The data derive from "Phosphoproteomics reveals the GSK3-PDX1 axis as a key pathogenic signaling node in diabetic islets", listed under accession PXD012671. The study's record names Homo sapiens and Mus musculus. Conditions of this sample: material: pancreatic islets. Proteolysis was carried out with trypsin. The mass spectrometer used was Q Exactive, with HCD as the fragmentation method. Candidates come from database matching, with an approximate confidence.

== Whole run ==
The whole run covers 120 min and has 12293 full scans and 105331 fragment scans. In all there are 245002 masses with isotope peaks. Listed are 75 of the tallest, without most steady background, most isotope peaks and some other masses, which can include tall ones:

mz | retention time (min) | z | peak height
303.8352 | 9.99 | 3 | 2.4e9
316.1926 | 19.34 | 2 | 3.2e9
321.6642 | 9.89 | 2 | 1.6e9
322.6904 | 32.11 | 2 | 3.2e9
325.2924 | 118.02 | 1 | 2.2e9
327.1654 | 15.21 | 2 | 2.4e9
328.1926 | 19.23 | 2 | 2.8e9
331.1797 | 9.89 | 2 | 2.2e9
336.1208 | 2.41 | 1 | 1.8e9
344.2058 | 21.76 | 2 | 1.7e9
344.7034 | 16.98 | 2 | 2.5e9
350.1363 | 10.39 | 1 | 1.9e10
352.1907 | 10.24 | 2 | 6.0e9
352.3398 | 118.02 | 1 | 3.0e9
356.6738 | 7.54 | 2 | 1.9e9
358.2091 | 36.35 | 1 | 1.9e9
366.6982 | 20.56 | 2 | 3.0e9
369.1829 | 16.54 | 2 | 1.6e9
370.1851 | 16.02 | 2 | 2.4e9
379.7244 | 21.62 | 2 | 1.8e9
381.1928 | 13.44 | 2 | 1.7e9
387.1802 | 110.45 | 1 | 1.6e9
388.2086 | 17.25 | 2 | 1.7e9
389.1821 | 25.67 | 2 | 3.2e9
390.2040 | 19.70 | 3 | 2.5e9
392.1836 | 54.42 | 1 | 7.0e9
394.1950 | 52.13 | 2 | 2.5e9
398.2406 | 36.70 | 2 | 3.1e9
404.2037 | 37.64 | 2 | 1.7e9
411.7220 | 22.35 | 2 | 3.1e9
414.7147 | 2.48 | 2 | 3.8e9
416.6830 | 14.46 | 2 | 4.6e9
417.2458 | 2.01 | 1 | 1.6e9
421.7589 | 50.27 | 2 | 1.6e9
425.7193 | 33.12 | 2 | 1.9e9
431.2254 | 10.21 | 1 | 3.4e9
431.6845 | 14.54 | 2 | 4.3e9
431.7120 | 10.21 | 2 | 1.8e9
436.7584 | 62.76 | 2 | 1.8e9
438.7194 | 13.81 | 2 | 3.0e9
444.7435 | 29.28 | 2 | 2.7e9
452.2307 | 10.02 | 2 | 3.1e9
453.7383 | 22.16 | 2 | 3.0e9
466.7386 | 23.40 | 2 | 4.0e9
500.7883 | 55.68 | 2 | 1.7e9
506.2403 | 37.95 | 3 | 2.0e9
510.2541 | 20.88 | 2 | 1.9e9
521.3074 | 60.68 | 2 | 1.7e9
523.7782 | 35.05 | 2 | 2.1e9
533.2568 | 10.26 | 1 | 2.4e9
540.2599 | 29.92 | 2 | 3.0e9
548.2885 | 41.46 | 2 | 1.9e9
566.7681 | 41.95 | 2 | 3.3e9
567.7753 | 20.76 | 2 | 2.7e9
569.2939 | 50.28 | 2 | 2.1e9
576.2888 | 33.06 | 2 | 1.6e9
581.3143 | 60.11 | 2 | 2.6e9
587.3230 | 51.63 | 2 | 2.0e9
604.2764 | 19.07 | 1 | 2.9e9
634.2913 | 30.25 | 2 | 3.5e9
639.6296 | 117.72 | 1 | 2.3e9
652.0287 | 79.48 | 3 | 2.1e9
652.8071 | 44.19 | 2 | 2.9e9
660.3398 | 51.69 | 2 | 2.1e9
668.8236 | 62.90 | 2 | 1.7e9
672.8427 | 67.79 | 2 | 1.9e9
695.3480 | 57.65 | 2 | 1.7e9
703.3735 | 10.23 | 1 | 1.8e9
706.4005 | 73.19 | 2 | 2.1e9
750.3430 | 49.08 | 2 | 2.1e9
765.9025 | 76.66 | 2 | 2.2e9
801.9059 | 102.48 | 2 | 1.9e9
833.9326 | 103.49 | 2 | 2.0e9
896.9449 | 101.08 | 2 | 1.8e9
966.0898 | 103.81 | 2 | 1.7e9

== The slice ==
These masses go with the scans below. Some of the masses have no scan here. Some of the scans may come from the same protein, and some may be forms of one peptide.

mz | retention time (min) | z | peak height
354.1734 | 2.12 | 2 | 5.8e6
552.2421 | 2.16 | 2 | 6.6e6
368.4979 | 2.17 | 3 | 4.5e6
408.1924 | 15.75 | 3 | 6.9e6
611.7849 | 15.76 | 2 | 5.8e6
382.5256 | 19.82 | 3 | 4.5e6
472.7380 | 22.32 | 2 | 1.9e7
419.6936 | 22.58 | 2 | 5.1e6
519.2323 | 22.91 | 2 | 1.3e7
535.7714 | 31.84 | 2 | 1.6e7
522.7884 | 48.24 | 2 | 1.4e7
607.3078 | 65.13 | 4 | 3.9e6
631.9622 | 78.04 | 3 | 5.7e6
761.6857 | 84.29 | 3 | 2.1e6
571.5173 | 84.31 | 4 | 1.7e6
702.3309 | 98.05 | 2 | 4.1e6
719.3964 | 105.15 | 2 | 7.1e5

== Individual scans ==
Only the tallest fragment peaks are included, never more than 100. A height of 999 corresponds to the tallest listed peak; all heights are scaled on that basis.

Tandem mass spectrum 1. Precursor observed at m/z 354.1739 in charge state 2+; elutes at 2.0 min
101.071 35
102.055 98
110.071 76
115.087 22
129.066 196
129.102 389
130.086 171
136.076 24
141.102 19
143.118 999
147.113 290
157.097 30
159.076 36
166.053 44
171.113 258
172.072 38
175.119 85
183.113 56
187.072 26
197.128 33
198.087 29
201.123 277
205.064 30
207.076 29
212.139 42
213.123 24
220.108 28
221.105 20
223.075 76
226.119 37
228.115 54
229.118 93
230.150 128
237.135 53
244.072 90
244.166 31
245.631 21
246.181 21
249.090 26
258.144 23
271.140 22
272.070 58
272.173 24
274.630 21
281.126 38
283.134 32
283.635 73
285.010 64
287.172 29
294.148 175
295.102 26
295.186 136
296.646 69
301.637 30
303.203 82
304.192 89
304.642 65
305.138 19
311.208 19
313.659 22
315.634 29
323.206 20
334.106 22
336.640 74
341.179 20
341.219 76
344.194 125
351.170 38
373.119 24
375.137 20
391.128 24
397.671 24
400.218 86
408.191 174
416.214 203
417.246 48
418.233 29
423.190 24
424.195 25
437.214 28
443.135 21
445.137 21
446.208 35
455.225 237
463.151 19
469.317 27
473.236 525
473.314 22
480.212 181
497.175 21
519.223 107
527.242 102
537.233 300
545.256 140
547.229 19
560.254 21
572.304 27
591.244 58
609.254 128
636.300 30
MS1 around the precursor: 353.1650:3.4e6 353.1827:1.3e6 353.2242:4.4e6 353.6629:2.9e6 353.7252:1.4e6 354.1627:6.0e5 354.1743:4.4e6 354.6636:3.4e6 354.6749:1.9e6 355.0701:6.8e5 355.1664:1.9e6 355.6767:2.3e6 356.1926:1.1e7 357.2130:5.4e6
Suggested sequence: AVEGGM[+15.9949]K 99%
Peak identities: 143.118 (a2); 473.236 (y5-CH4SO); 129.102 (y1-H2O); 537.233 (y5); 147.113 (y1); 171.113 (b2); 294.148 (y2); 408.191 (y4); 130.086 (y1-NH3); 230.150 (y2-CH4SO); 344.194 (y4-CH4SO); 519.223 (y5-H2O); 102.055 (immonium E); 351.170 (y3); 636.300 (y6); 287.172 (y3-CH4SO); 572.304 (y6-CH4SO); 391.128 (int(EGGM[+15.9949]))

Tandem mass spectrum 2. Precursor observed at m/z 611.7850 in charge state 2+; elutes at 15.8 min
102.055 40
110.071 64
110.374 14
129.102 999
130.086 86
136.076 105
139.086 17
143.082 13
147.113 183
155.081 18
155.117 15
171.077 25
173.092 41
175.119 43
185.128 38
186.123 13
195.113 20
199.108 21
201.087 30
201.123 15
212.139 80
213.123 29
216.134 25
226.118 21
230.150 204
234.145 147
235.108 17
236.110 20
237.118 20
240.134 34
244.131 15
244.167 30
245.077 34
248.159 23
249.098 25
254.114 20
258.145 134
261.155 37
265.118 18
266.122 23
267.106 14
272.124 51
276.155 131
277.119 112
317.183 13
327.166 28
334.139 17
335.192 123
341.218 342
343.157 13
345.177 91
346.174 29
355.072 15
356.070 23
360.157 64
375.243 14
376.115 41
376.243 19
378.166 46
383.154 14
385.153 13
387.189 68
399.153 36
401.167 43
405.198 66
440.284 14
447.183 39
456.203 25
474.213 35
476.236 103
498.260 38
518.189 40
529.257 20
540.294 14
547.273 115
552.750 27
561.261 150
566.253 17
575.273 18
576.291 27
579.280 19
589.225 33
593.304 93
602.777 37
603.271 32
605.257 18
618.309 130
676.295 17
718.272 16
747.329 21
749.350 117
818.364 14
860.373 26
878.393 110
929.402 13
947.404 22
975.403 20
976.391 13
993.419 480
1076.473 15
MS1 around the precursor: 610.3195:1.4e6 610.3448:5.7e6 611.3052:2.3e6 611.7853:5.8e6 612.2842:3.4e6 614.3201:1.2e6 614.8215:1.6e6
Suggested sequence: TKDEMAAAEEK 99%
Peak identities: 129.102 (y1-H2O); 993.419 (y9); 230.150 (b2); 147.113 (y1); 561.261 (y10^2); 258.145 (y2-H2O); 276.155 (y2); 618.309 (y6); 749.350 (y7); 547.273 (y5); 878.393 (y8); 476.236 (y4); 345.177 (b3); 130.086 (y1-NH3); 212.139 (b2-H2O); 387.189 (y3-H2O); 405.198 (y3); 272.124 (int(AAE)); 401.167 (int(AAEE)); 376.115 (int(DEM)); 173.092 (int(AE-CO)); 102.055 (immonium E); 602.777 (prec-H2O^2); 245.077 (int(DE)); 603.271 (prec-NH3^2); 201.087 (int(AE)); 213.123 (b2-NH3); 327.166 (b3-H2O); 552.750 (y10-NH3^2); 216.134 (int(KD-CO)); 747.329 (b7); 254.114 (int(AAE-H2O)); 975.403 (y9-H2O); 529.257 (y5-H2O); 605.257 (b5); 676.295 (b6); 244.131 (int(KD)); 818.364 (b8); 317.183 (a3); 143.082 (int(AA)); 976.391 (y9-NH3); 929.402 (b9-H2O)

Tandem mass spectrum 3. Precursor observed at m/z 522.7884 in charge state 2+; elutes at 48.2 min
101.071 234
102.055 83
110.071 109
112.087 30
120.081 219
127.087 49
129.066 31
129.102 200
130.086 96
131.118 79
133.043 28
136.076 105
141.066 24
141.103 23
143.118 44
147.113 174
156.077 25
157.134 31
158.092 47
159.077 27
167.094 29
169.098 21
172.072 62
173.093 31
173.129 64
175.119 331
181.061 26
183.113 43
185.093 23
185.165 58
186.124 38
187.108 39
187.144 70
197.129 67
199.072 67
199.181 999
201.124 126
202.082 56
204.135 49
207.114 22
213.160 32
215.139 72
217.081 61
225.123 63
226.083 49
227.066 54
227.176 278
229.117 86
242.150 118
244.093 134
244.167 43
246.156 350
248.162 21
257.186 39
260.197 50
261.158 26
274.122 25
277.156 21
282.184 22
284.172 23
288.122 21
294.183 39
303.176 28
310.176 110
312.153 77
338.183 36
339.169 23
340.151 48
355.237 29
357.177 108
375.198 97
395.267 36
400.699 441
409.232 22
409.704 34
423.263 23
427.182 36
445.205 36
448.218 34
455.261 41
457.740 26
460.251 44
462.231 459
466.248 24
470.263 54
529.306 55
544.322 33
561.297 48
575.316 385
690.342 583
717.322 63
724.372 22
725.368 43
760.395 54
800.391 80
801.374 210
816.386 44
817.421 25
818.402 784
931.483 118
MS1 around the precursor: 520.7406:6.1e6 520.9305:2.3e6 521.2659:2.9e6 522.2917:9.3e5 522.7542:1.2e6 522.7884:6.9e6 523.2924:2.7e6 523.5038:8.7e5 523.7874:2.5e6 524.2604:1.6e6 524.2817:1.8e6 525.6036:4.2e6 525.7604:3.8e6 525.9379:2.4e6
Suggested sequence: LLQDISEAR 99%
Peak identities: 199.181 (a2); 818.402 (y7); 690.342 (y6); 462.231 (y4); 400.699 (y7-H2O^2); 575.316 (y5); 246.156 (y2); 175.119 (y1); 227.176 (b2); 101.071 (immonium Q); 801.374 (y7-NH3); 244.093 (int(QD)); 201.124 (int(IS)); 931.483 (y8); 242.150 (int(LQ)); 357.177 (int(LQD)); 375.198 (y3); 229.117 (int(DI)); 102.055 (immonium E); 800.391 (y7-H2O); 199.072 (int(SE-H2O)); 173.129 (int(IS-CO)); 217.081 (int(SE)); 470.263 (b4); 158.092 (y1-NH3); 183.113 (int(IS-H2O)); 445.205 (y4-NH3); 409.704 (y7^2); 112.087 (immonium R-NH3); 355.237 (b3); 466.248 (y8^2)

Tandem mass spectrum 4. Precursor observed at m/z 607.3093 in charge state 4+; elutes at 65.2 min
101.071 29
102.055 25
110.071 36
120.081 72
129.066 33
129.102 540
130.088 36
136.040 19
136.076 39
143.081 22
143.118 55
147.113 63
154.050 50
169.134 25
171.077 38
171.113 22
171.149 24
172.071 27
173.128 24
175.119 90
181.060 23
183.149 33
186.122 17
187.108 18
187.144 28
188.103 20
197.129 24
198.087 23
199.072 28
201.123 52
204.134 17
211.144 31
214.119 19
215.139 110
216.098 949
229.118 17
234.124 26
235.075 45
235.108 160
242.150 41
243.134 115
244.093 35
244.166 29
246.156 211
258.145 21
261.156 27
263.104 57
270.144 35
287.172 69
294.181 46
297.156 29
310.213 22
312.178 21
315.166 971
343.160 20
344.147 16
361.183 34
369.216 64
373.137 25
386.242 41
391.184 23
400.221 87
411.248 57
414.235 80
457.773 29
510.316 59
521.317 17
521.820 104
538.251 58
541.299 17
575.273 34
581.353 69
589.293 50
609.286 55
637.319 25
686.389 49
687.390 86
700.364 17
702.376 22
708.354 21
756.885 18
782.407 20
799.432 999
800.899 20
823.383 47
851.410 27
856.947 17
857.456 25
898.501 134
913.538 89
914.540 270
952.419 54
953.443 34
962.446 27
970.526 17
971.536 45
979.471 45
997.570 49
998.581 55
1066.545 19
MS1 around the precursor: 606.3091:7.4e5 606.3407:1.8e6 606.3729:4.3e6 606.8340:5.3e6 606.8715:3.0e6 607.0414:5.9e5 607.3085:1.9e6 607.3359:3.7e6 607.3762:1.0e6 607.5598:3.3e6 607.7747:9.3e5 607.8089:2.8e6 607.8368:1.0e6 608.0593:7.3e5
Suggested sequence: LEVDQELSNGFKN[+0.9840]GQNAAVVHR 65%; or LEVDQELSNGFKNGQN[+0.9840]AAVVHR 10%; or LEVDQELSN[+0.9840]GFKNGQNAAVVHR 5%
Peak identities for the first candidate: 243.134 (b2); 215.139 (a2); 175.119 (y1); 120.081 (immonium F); 581.353 (y5); 510.316 (y4); 411.248 (y3); 110.071 (immonium H); 101.071 (immonium Q); 857.456 (y16^2 iso1); 102.055 (immonium E); 312.178 (y2); 1066.545 (y10); 756.885 (y14^2); 856.947 (y16^2)

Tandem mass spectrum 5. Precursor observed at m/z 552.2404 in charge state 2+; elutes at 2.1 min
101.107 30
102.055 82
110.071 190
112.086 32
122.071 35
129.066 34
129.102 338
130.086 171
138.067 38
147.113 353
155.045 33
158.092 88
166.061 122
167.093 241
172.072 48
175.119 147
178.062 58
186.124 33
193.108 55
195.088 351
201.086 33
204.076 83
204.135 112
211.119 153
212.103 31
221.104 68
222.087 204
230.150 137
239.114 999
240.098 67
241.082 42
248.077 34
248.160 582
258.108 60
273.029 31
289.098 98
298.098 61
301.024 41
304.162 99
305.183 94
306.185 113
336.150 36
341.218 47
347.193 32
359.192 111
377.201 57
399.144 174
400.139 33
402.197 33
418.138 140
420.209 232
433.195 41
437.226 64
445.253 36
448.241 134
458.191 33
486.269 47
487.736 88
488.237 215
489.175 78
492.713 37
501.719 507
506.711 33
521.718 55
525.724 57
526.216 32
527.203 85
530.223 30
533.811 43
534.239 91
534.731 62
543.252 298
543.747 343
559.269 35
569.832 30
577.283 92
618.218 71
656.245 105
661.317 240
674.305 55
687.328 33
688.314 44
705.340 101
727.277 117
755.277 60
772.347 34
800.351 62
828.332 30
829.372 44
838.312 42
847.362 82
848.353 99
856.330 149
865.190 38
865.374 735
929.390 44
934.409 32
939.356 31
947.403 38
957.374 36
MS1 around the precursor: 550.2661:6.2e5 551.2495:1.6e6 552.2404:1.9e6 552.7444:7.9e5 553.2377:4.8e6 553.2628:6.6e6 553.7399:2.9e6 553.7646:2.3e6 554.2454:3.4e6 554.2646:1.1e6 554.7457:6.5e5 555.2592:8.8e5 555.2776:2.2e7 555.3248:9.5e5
Suggested sequence: THC[+57.0215]QEAETK 90%
Peak identities: 239.114 (b2); 865.374 (y7); 248.160 (y2); 501.719 (y8^2); 147.113 (y1); 129.102 (y1-H2O); 110.071 (immonium H); 399.144 (b3); 130.086 (y1-NH3); 211.119 (a2); 856.330 (b7); 418.138 (int(C[+57.0215]QE)); 230.150 (y2-H2O); 448.241 (y4); 727.277 (b6); 359.192 (y3-H2O); 656.245 (b5); 705.340 (y6); 848.353 (y7-NH3); 289.098 (int(C[+57.0215]Q)); 577.283 (y5); 527.203 (b4); 847.362 (y7-H2O); 102.055 (immonium E); 489.175 (int(C[+57.0215]QEA)); 221.104 (b2-H2O); 240.098 (int(QE-H2O)); 298.098 (int(HC[+57.0215])); 258.108 (int(QE)); 377.201 (y3); 688.314 (y6-NH3); 838.312 (b7-H2O); 433.195 (y7^2); 492.713 (y8-H2O^2); 957.374 (b8); 559.269 (y5-H2O); 458.191 (int(QEAE)); 201.086 (int(EA)); 687.328 (y6-H2O); 939.356 (b8-H2O); 101.107 (immonium K); 828.332 (a7)

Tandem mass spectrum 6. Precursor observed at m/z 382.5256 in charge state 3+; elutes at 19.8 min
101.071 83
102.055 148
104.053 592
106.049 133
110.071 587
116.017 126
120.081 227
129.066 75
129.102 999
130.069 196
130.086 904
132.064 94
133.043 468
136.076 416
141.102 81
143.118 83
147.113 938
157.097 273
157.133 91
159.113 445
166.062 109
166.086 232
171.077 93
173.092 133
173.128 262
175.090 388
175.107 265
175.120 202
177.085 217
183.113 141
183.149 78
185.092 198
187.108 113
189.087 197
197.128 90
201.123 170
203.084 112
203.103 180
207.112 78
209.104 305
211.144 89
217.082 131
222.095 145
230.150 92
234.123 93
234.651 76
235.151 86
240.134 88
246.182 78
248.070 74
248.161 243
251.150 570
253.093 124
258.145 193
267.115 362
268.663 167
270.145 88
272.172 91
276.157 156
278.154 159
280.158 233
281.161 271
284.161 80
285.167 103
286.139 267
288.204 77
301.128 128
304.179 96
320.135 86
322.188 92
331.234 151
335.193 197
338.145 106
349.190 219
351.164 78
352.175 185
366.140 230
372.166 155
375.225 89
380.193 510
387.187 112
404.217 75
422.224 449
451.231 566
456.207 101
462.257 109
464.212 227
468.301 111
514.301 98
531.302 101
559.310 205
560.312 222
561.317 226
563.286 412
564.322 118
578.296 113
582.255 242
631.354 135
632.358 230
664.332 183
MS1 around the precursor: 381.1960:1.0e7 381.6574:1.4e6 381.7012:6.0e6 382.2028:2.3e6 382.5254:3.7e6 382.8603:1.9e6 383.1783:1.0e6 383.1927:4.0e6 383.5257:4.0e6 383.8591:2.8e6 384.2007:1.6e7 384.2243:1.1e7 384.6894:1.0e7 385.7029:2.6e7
Suggested sequence: LHEAIC[+57.0215]SSTK 99%
Peak identities: 129.102 (y1-H2O); 147.113 (y1); 130.086 (y1-NH3); 110.071 (immonium H); 251.150 (b2); 451.231 (b4); 380.193 (b3); 133.043 (immonium C(cam)); 422.224 (y4); 248.161 (y2); 582.255 (y5); 335.193 (y3); 203.103 (y4-NH3^2); 102.055 (immonium E); 338.145 (int(HEA)); 230.150 (y2-H2O); 320.135 (int(HEA-H2O)); 404.217 (y4-H2O)

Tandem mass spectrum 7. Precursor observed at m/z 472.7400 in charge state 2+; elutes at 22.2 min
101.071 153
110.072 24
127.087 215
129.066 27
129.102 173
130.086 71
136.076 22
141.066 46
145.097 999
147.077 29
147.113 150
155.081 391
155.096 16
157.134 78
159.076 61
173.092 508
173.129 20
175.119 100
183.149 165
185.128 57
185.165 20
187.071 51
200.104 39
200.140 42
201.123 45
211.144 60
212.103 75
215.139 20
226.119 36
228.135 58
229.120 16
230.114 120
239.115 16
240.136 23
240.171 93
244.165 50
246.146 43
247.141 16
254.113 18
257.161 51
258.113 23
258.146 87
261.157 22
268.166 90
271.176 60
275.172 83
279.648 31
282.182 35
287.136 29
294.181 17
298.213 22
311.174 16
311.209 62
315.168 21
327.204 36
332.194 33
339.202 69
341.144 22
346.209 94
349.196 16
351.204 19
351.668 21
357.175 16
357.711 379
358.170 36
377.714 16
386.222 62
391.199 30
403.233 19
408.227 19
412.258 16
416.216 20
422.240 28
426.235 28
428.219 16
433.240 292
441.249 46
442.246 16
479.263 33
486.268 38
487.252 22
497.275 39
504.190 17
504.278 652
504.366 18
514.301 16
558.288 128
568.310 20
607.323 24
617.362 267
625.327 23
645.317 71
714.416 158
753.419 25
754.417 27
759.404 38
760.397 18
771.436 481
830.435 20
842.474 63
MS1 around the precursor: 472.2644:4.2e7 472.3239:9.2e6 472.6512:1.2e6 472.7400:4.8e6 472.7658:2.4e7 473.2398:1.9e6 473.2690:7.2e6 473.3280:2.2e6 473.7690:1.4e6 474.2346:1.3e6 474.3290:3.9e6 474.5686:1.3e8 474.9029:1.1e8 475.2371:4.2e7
Suggested sequence: ADLSPENAK 90%
Peak identities: 129.102 (y1-H2O); 147.113 (y1); 558.288 (y5); 645.317 (y6); 130.086 (y1-NH3); 159.076 (a2); 187.071 (b2); 201.123 (y2-NH3); 200.140 (y2-H2O); 332.194 (y3); 279.648 (y5^2); 315.168 (y3-NH3); 428.219 (y8-H2O^2)

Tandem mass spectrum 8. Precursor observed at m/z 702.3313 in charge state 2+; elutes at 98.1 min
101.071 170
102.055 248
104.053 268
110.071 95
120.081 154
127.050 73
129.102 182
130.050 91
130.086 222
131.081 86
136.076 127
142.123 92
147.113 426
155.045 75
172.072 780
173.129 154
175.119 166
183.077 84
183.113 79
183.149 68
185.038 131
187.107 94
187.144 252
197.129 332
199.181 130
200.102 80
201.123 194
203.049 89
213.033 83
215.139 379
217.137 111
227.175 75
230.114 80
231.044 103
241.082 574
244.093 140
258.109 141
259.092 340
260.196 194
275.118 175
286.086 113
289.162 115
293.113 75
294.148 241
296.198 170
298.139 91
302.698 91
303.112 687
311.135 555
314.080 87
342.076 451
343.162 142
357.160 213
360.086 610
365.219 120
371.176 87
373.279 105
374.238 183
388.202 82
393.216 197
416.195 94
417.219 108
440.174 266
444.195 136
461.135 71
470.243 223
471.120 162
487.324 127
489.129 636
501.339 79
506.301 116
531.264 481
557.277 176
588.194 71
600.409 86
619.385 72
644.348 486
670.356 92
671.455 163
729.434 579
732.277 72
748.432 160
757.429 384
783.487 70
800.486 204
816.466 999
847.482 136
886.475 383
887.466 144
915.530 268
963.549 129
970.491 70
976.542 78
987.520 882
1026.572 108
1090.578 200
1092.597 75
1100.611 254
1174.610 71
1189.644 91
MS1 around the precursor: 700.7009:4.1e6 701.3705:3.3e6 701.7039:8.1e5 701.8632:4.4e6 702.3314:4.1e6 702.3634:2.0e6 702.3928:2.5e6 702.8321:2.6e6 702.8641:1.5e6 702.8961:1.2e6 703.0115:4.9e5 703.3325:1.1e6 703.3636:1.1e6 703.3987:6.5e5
Suggested sequence: C[+39.9949]SEEVSPMQLIK 75%
Peak identities: 816.466 (y7); 489.129 (b4); 360.086 (b3); 729.434 (y6); 342.076 (b3-H2O); 147.113 (y1); 104.053 (immonium M); 915.530 (y8); 102.055 (immonium E); 470.243 (int(PMQL)); 130.086 (y1-NH3); 357.160 (int(PMQ)); 260.196 (y2); 129.102 (y1-H2O); 101.071 (immonium Q); 471.120 (b4-H2O); 365.219 (y6^2); 1026.572 (y9-H2O); 373.279 (y3); 231.044 (b2); 203.049 (a2); 213.033 (b2-H2O); 501.339 (y4); 461.135 (a4); 588.194 (b5)

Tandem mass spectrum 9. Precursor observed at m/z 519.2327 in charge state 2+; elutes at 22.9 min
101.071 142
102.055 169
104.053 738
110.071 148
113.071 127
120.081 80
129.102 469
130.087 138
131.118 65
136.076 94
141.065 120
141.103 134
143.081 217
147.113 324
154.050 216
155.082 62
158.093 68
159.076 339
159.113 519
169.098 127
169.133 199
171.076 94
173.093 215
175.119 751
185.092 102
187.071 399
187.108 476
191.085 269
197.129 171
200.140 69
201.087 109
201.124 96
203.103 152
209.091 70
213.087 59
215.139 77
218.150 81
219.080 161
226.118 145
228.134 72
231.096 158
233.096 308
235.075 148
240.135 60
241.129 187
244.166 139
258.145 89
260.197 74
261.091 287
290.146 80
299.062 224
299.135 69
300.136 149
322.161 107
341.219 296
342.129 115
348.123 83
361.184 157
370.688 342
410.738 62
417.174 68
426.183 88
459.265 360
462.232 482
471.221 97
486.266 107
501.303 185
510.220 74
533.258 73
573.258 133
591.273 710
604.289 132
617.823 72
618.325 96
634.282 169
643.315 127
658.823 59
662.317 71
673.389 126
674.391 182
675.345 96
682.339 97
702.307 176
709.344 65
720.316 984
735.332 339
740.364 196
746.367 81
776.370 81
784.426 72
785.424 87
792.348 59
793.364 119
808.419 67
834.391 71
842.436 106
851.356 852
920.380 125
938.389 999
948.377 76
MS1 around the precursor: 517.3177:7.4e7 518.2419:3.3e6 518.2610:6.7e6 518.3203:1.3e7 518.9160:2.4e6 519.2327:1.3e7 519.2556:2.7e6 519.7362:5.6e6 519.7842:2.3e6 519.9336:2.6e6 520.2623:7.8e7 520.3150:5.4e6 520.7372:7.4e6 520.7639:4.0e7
Suggested sequence: VSMEETADR 99%
Peak identities: 938.389 (y8); 720.316 (y6); 851.356 (y7); 175.119 (y1); 104.053 (immonium M); 591.273 (y5); 159.113 (a2); 462.232 (y4); 187.108 (b2); 187.071 (int(AD)); 159.076 (int(AD-CO)); 233.096 (int(ME-CO)); 261.091 (int(ME)); 191.085 (int(SM-CO)); 173.093 (int(TA)); 702.307 (y6-H2O); 102.055 (immonium E); 219.080 (int(SM)); 231.096 (int(ET)); 361.184 (y3); 203.103 (int(ET-CO)); 300.136 (b3-H2O); 573.258 (y5-H2O); 169.098 (b2-H2O); 920.380 (y8-H2O); 426.183 (y7^2); 348.123 (int(SME)); 290.146 (y2); 158.093 (y1-NH3); 417.174 (y7-H2O^2); 155.082 (int(TA-H2O)); 213.087 (int(ET-H2O))

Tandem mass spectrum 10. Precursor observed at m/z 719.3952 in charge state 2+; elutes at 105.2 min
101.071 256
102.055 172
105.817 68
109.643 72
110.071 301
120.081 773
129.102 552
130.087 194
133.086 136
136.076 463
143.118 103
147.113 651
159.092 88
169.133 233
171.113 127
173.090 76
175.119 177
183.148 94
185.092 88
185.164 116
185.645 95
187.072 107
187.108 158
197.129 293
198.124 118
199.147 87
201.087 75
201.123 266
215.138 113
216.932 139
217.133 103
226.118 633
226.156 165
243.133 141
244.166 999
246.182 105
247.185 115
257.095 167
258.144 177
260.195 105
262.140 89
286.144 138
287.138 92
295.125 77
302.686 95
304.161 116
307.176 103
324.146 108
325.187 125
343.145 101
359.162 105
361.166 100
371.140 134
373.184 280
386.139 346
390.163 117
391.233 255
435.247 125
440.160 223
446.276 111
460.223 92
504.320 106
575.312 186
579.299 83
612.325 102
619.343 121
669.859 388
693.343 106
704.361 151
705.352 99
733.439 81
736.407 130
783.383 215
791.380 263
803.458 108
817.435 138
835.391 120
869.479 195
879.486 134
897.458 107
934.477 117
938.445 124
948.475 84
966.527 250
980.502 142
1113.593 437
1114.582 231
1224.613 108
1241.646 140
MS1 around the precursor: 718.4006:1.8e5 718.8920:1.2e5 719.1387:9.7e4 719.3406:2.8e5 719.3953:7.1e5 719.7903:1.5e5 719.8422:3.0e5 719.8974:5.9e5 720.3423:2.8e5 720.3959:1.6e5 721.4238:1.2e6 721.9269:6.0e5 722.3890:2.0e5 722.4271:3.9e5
Suggested sequence: VPQFSFLDIFPK 99%
Peak identities: 244.166 (y2); 120.081 (immonium F); 147.113 (y1); 129.102 (y1-H2O); 1113.593 (y9); 669.859 (y11^2); 197.129 (b2); 373.184 (int(PQF)); 101.071 (immonium Q); 391.233 (y3); 966.527 (y8); 169.133 (a2); 130.087 (y1-NH3); 226.156 (y2-H2O); 1241.646 (y10); 879.486 (y7); 325.187 (b3); 619.343 (y5); 934.477 (b8); 1224.613 (y10-NH3); 504.320 (y4); 307.176 (b3-H2O); 612.325 (y10-H2O^2)

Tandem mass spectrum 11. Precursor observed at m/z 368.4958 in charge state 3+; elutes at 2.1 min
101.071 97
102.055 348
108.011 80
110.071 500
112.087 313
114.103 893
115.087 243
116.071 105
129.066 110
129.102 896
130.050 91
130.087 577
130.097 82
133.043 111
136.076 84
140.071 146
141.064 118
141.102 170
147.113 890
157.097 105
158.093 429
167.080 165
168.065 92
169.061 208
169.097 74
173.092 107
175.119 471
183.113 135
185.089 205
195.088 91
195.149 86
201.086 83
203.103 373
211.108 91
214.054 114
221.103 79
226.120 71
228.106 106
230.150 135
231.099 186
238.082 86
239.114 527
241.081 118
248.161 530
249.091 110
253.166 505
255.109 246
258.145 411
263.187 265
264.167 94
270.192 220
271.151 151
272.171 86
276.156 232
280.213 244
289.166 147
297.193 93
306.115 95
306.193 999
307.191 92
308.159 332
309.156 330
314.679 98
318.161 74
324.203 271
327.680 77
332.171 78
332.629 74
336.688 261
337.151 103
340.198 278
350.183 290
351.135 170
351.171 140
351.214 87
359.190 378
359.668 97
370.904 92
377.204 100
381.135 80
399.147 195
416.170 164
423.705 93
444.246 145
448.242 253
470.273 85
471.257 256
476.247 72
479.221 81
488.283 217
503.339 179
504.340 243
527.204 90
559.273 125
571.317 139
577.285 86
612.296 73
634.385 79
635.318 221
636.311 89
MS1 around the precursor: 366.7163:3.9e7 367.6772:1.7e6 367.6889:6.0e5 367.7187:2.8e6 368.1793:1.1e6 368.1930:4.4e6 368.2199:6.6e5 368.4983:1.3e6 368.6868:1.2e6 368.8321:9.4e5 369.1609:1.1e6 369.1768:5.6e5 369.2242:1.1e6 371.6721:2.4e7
The same neutral mass as scan 5, in a different charge state and at about the same time. The peaks in common include that scan's b2, b3, b4, y1, y2, y3, y4 and y5.
Suggested sequence: THC[+57.0215]QEAETK 90%
Peak identities: 129.102 (y1-H2O); 147.113 (y1); 130.087 (y1-NH3); 248.161 (y2); 239.114 (b2); 110.071 (immonium H); 359.190 (y3-H2O); 102.055 (immonium E); 448.242 (y4); 399.147 (b3); 230.150 (y2-H2O); 559.273 (y5-H2O); 133.043 (immonium C(cam)); 116.071 (y2-NH3^2); 377.204 (y3); 101.071 (immonium Q); 527.204 (b4); 577.285 (y5); 381.135 (b3-H2O); 221.103 (b2-H2O)

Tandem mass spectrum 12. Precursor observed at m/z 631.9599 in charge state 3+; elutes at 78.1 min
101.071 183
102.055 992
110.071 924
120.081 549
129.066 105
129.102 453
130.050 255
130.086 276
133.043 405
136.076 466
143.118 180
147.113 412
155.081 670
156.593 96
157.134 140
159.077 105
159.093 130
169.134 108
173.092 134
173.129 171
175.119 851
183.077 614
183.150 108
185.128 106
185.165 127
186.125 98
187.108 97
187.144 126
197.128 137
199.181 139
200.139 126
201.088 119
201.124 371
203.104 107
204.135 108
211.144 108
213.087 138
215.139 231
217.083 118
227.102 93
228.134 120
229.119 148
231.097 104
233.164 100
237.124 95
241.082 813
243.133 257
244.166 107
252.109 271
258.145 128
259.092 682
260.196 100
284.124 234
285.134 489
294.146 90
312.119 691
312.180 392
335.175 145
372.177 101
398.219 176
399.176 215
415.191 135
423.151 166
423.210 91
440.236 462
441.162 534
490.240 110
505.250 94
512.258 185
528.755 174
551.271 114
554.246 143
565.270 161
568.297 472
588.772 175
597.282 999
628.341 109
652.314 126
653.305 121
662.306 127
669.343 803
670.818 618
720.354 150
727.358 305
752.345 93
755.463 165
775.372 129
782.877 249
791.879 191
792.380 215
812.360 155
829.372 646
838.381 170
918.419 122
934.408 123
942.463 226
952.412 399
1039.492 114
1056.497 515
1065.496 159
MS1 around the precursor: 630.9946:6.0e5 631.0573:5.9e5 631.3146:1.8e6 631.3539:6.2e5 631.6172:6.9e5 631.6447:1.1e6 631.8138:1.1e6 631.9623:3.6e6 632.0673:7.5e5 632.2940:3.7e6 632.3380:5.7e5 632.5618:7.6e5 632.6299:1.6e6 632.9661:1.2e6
Suggested sequence: [-17.0265]-QAEELFHNLC[+57.0215]TQQHR 99%
Peak identities: 597.282 (y9^2); 102.055 (immonium E); 110.071 (immonium H); 175.119 (y1); 241.082 (int(EE-H2O)); 669.343 (y5); 312.119 (b3); 259.092 (int(EE)); 155.081 (a2); 829.372 (y6); 670.818 (y10^2); 183.077 (b2); 120.081 (immonium F); 441.162 (b4); 1056.497 (y8); 285.134 (int(FH)); 568.297 (y4); 440.236 (y3); 133.043 (immonium C(cam)); 952.412 (b8); 312.180 (y2); 727.358 (y11^2); 252.109 (int(HN)); 243.133 (int(EL)); 782.877 (y12-H2O^2); 284.124 (a3); 215.139 (int(EL-CO)); 942.463 (y7); 792.380 (y12^2 iso1); 399.176 (int(FHN)); 791.879 (y12^2); 101.071 (immonium Q); 398.219 (int(LFH)); 588.772 (y9-NH3^2); 528.755 (y8^2); 838.381 (b7); 423.151 (b4-H2O); 1065.496 (b9); 335.175 (y5^2); 554.246 (b5); 415.191 (y6^2); 173.092 (int(AE-CO)); 662.306 (y10-NH3^2); 652.314 (y5-NH3); 200.139 (int(NL-CO)); 934.408 (b8-H2O); 228.134 (int(NL)); 201.088 (int(AE)); 551.271 (y4-NH3); 231.097 (int(EE-CO)); 372.177 (int(EEL)); 156.593 (y2^2); 423.210 (y3-NH3)

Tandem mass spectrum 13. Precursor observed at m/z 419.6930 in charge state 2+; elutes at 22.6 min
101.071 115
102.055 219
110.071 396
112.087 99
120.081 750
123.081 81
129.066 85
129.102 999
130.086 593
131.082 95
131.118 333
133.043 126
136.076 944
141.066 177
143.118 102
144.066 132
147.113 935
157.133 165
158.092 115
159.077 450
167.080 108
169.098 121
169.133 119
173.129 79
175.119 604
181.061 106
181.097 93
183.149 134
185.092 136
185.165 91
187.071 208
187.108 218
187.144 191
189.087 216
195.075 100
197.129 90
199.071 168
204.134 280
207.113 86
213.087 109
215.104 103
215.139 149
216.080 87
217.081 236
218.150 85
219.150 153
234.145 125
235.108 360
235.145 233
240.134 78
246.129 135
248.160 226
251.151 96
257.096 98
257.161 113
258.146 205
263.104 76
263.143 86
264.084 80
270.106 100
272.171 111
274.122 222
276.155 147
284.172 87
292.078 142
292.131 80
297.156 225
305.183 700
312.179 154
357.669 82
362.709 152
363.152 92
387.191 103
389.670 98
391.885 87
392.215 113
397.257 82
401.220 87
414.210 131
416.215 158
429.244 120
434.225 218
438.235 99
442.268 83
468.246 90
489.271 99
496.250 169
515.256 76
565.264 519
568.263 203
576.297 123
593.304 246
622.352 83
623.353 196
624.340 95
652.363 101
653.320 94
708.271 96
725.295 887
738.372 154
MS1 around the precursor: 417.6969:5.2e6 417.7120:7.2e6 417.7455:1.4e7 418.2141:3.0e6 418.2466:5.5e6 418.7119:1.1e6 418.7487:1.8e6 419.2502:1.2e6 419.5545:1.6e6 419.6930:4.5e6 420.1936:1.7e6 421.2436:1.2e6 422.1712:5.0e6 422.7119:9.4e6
Suggested sequence: IC[+57.0215]METGK 99%
Peak identities: 129.102 (y1-H2O); 147.113 (y1); 725.295 (y6); 305.183 (y3); 130.086 (y1-NH3); 565.264 (y5); 204.134 (y2); 274.122 (b2); 102.055 (immonium E); 434.225 (y4); 187.108 (y2-NH3); 416.215 (y4-H2O); 246.129 (a2); 133.043 (immonium C(cam)); 708.271 (y6-NH3); 363.152 (y6^2)

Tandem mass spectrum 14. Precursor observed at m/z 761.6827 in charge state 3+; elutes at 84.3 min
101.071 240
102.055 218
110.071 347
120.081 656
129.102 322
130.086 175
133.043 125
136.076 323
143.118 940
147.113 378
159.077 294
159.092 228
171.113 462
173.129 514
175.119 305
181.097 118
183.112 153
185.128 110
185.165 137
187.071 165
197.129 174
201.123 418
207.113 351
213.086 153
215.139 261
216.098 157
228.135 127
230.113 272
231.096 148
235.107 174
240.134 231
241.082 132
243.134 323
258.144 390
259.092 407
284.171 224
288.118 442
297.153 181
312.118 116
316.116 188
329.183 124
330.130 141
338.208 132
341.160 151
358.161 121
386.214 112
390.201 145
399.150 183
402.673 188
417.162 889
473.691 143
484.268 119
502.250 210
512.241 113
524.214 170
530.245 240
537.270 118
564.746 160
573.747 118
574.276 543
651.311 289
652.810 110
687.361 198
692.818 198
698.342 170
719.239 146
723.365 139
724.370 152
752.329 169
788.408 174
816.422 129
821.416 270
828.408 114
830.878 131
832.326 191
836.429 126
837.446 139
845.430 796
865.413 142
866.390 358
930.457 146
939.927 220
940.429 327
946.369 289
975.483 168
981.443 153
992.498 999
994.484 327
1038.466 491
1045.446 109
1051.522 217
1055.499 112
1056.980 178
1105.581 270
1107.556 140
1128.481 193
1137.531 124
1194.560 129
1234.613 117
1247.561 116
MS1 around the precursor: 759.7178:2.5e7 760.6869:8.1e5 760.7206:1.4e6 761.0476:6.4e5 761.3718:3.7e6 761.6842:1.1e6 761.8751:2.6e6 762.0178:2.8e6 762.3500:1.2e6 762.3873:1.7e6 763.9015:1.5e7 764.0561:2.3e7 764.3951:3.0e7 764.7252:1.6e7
Suggested sequence: VPDSC[+57.0215]C[+57.0215]INVTVGC[+57.0215]GINFNEK 99%
Peak identities: 120.081 (immonium F); 1038.466 (y9); 258.144 (y2-H2O); 147.113 (y1); 129.102 (y1-H2O); 651.311 (y5); 946.369 (b8); 821.416 (y7); 102.055 (immonium E); 1128.481 (b10-H2O); 832.326 (b7); 130.086 (y1-NH3); 197.129 (b2); 981.443 (y8); 719.239 (b6); 390.201 (y3); 133.043 (immonium C(cam)); 1137.531 (y10); 537.270 (y4); 1045.446 (b9)

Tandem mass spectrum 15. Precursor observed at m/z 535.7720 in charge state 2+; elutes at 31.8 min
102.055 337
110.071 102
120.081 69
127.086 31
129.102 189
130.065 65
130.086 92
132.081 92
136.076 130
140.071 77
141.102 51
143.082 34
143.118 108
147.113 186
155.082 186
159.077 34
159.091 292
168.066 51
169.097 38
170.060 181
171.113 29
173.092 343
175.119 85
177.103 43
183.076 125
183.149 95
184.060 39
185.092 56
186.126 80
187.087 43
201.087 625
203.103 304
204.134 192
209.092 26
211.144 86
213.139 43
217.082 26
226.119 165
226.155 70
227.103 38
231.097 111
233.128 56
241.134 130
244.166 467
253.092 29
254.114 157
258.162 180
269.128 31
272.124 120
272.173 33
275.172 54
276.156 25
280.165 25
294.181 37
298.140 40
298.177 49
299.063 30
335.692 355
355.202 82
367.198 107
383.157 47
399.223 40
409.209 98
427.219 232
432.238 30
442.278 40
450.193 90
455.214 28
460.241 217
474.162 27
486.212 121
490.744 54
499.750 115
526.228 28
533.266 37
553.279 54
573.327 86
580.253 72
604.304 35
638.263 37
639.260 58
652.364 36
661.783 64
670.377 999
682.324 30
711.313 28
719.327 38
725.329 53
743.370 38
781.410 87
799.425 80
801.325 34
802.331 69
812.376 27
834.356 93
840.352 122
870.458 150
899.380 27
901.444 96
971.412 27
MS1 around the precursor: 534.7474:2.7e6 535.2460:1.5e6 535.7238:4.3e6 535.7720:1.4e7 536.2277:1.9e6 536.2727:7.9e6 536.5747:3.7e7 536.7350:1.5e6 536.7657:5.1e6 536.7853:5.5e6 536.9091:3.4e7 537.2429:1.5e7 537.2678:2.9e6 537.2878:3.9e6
Suggested sequence: EAAEPLSEPK 99%
Peak identities: 670.377 (y6); 201.087 (b2); 244.166 (y2); 335.692 (y6^2); 173.092 (a2); 102.055 (a1); 427.219 (y8-NH3^2); 460.241 (y4); 129.102 (y1-H2O); 147.113 (y1); 254.114 (b3-H2O); 870.458 (y8); 183.076 (b2-H2O); 272.124 (b3); 183.149 (int(PL-CO)); 130.086 (y1-NH3); 781.410 (y7-H2O); 211.144 (int(PL)); 573.327 (y5); 355.202 (y3-H2O); 799.425 (y7); 226.155 (y2-H2O); 298.177 (int(PLS)); 383.157 (b4-H2O); 298.140 (int(AEP)); 227.103 (int(EP)); 652.364 (y6-H2O); 143.082 (int(AA)); 217.082 (int(SE)); 209.092 (int(EP-H2O)); 280.165 (int(PLS-H2O))

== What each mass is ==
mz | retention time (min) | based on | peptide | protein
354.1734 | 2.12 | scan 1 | AVEGGM[+15.9949]K | CD63
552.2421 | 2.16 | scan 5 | THC[+57.0215]QEAETK | RNF213
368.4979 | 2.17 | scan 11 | THC[+57.0215]QEAETK | RNF213
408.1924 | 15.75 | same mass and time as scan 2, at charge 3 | TKDEMAAAEEK | RNF213
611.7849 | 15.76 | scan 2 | TKDEMAAAEEK | RNF213
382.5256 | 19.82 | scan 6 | LHEAIC[+57.0215]SSTK | RNF213
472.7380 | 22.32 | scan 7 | ADLSPENAK | RNF213
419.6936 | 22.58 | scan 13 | IC[+57.0215]METGK | RNF213
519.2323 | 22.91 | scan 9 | VSMEETADR | RNF213
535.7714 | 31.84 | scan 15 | EAAEPLSEPK | RNF213
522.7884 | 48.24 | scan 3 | LLQDISEAR | RNF213
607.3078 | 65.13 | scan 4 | LEVDQELSNGFKN[+0.9840]GQNAAVVHR (site uncertain) | TOR1AIP1
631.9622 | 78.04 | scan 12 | [-17.0265]-QAEELFHNLC[+57.0215]TQQHR | RNF213
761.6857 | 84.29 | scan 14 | VPDSC[+57.0215]C[+57.0215]INVTVGC[+57.0215]GINFNEK | CD63
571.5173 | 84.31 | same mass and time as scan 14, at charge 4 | VPDSC[+57.0215]C[+57.0215]INVTVGC[+57.0215]GINFNEK | CD63
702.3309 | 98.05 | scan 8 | C[+39.9949]SEEVSPMQLIK (uncertain) | RNF213, if the peptide is right
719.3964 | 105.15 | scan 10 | VPQFSFLDIFPK | RNF213

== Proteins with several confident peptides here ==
- Scans 1 and 14: 2 peptides of CD63 antigen (CD63, P08962). These scans cover residues 2-8 and 165-184 of its 238 residues.
- Scans 2, 3, 5, 6, 7, 9, 10, 11, 12, 13 and 15: 10 peptides of E3 ubiquitin-protein ligase RNF213 (RNF213, Q63HN8). These scans cover residues 308-327, 851-860, 1239-1248, 1406-1414, 1907-1921, 2118-2129, 2547-2555, 3092-3098 and 5107-5115 of its 5207 residues. Scan 8 may belong here too.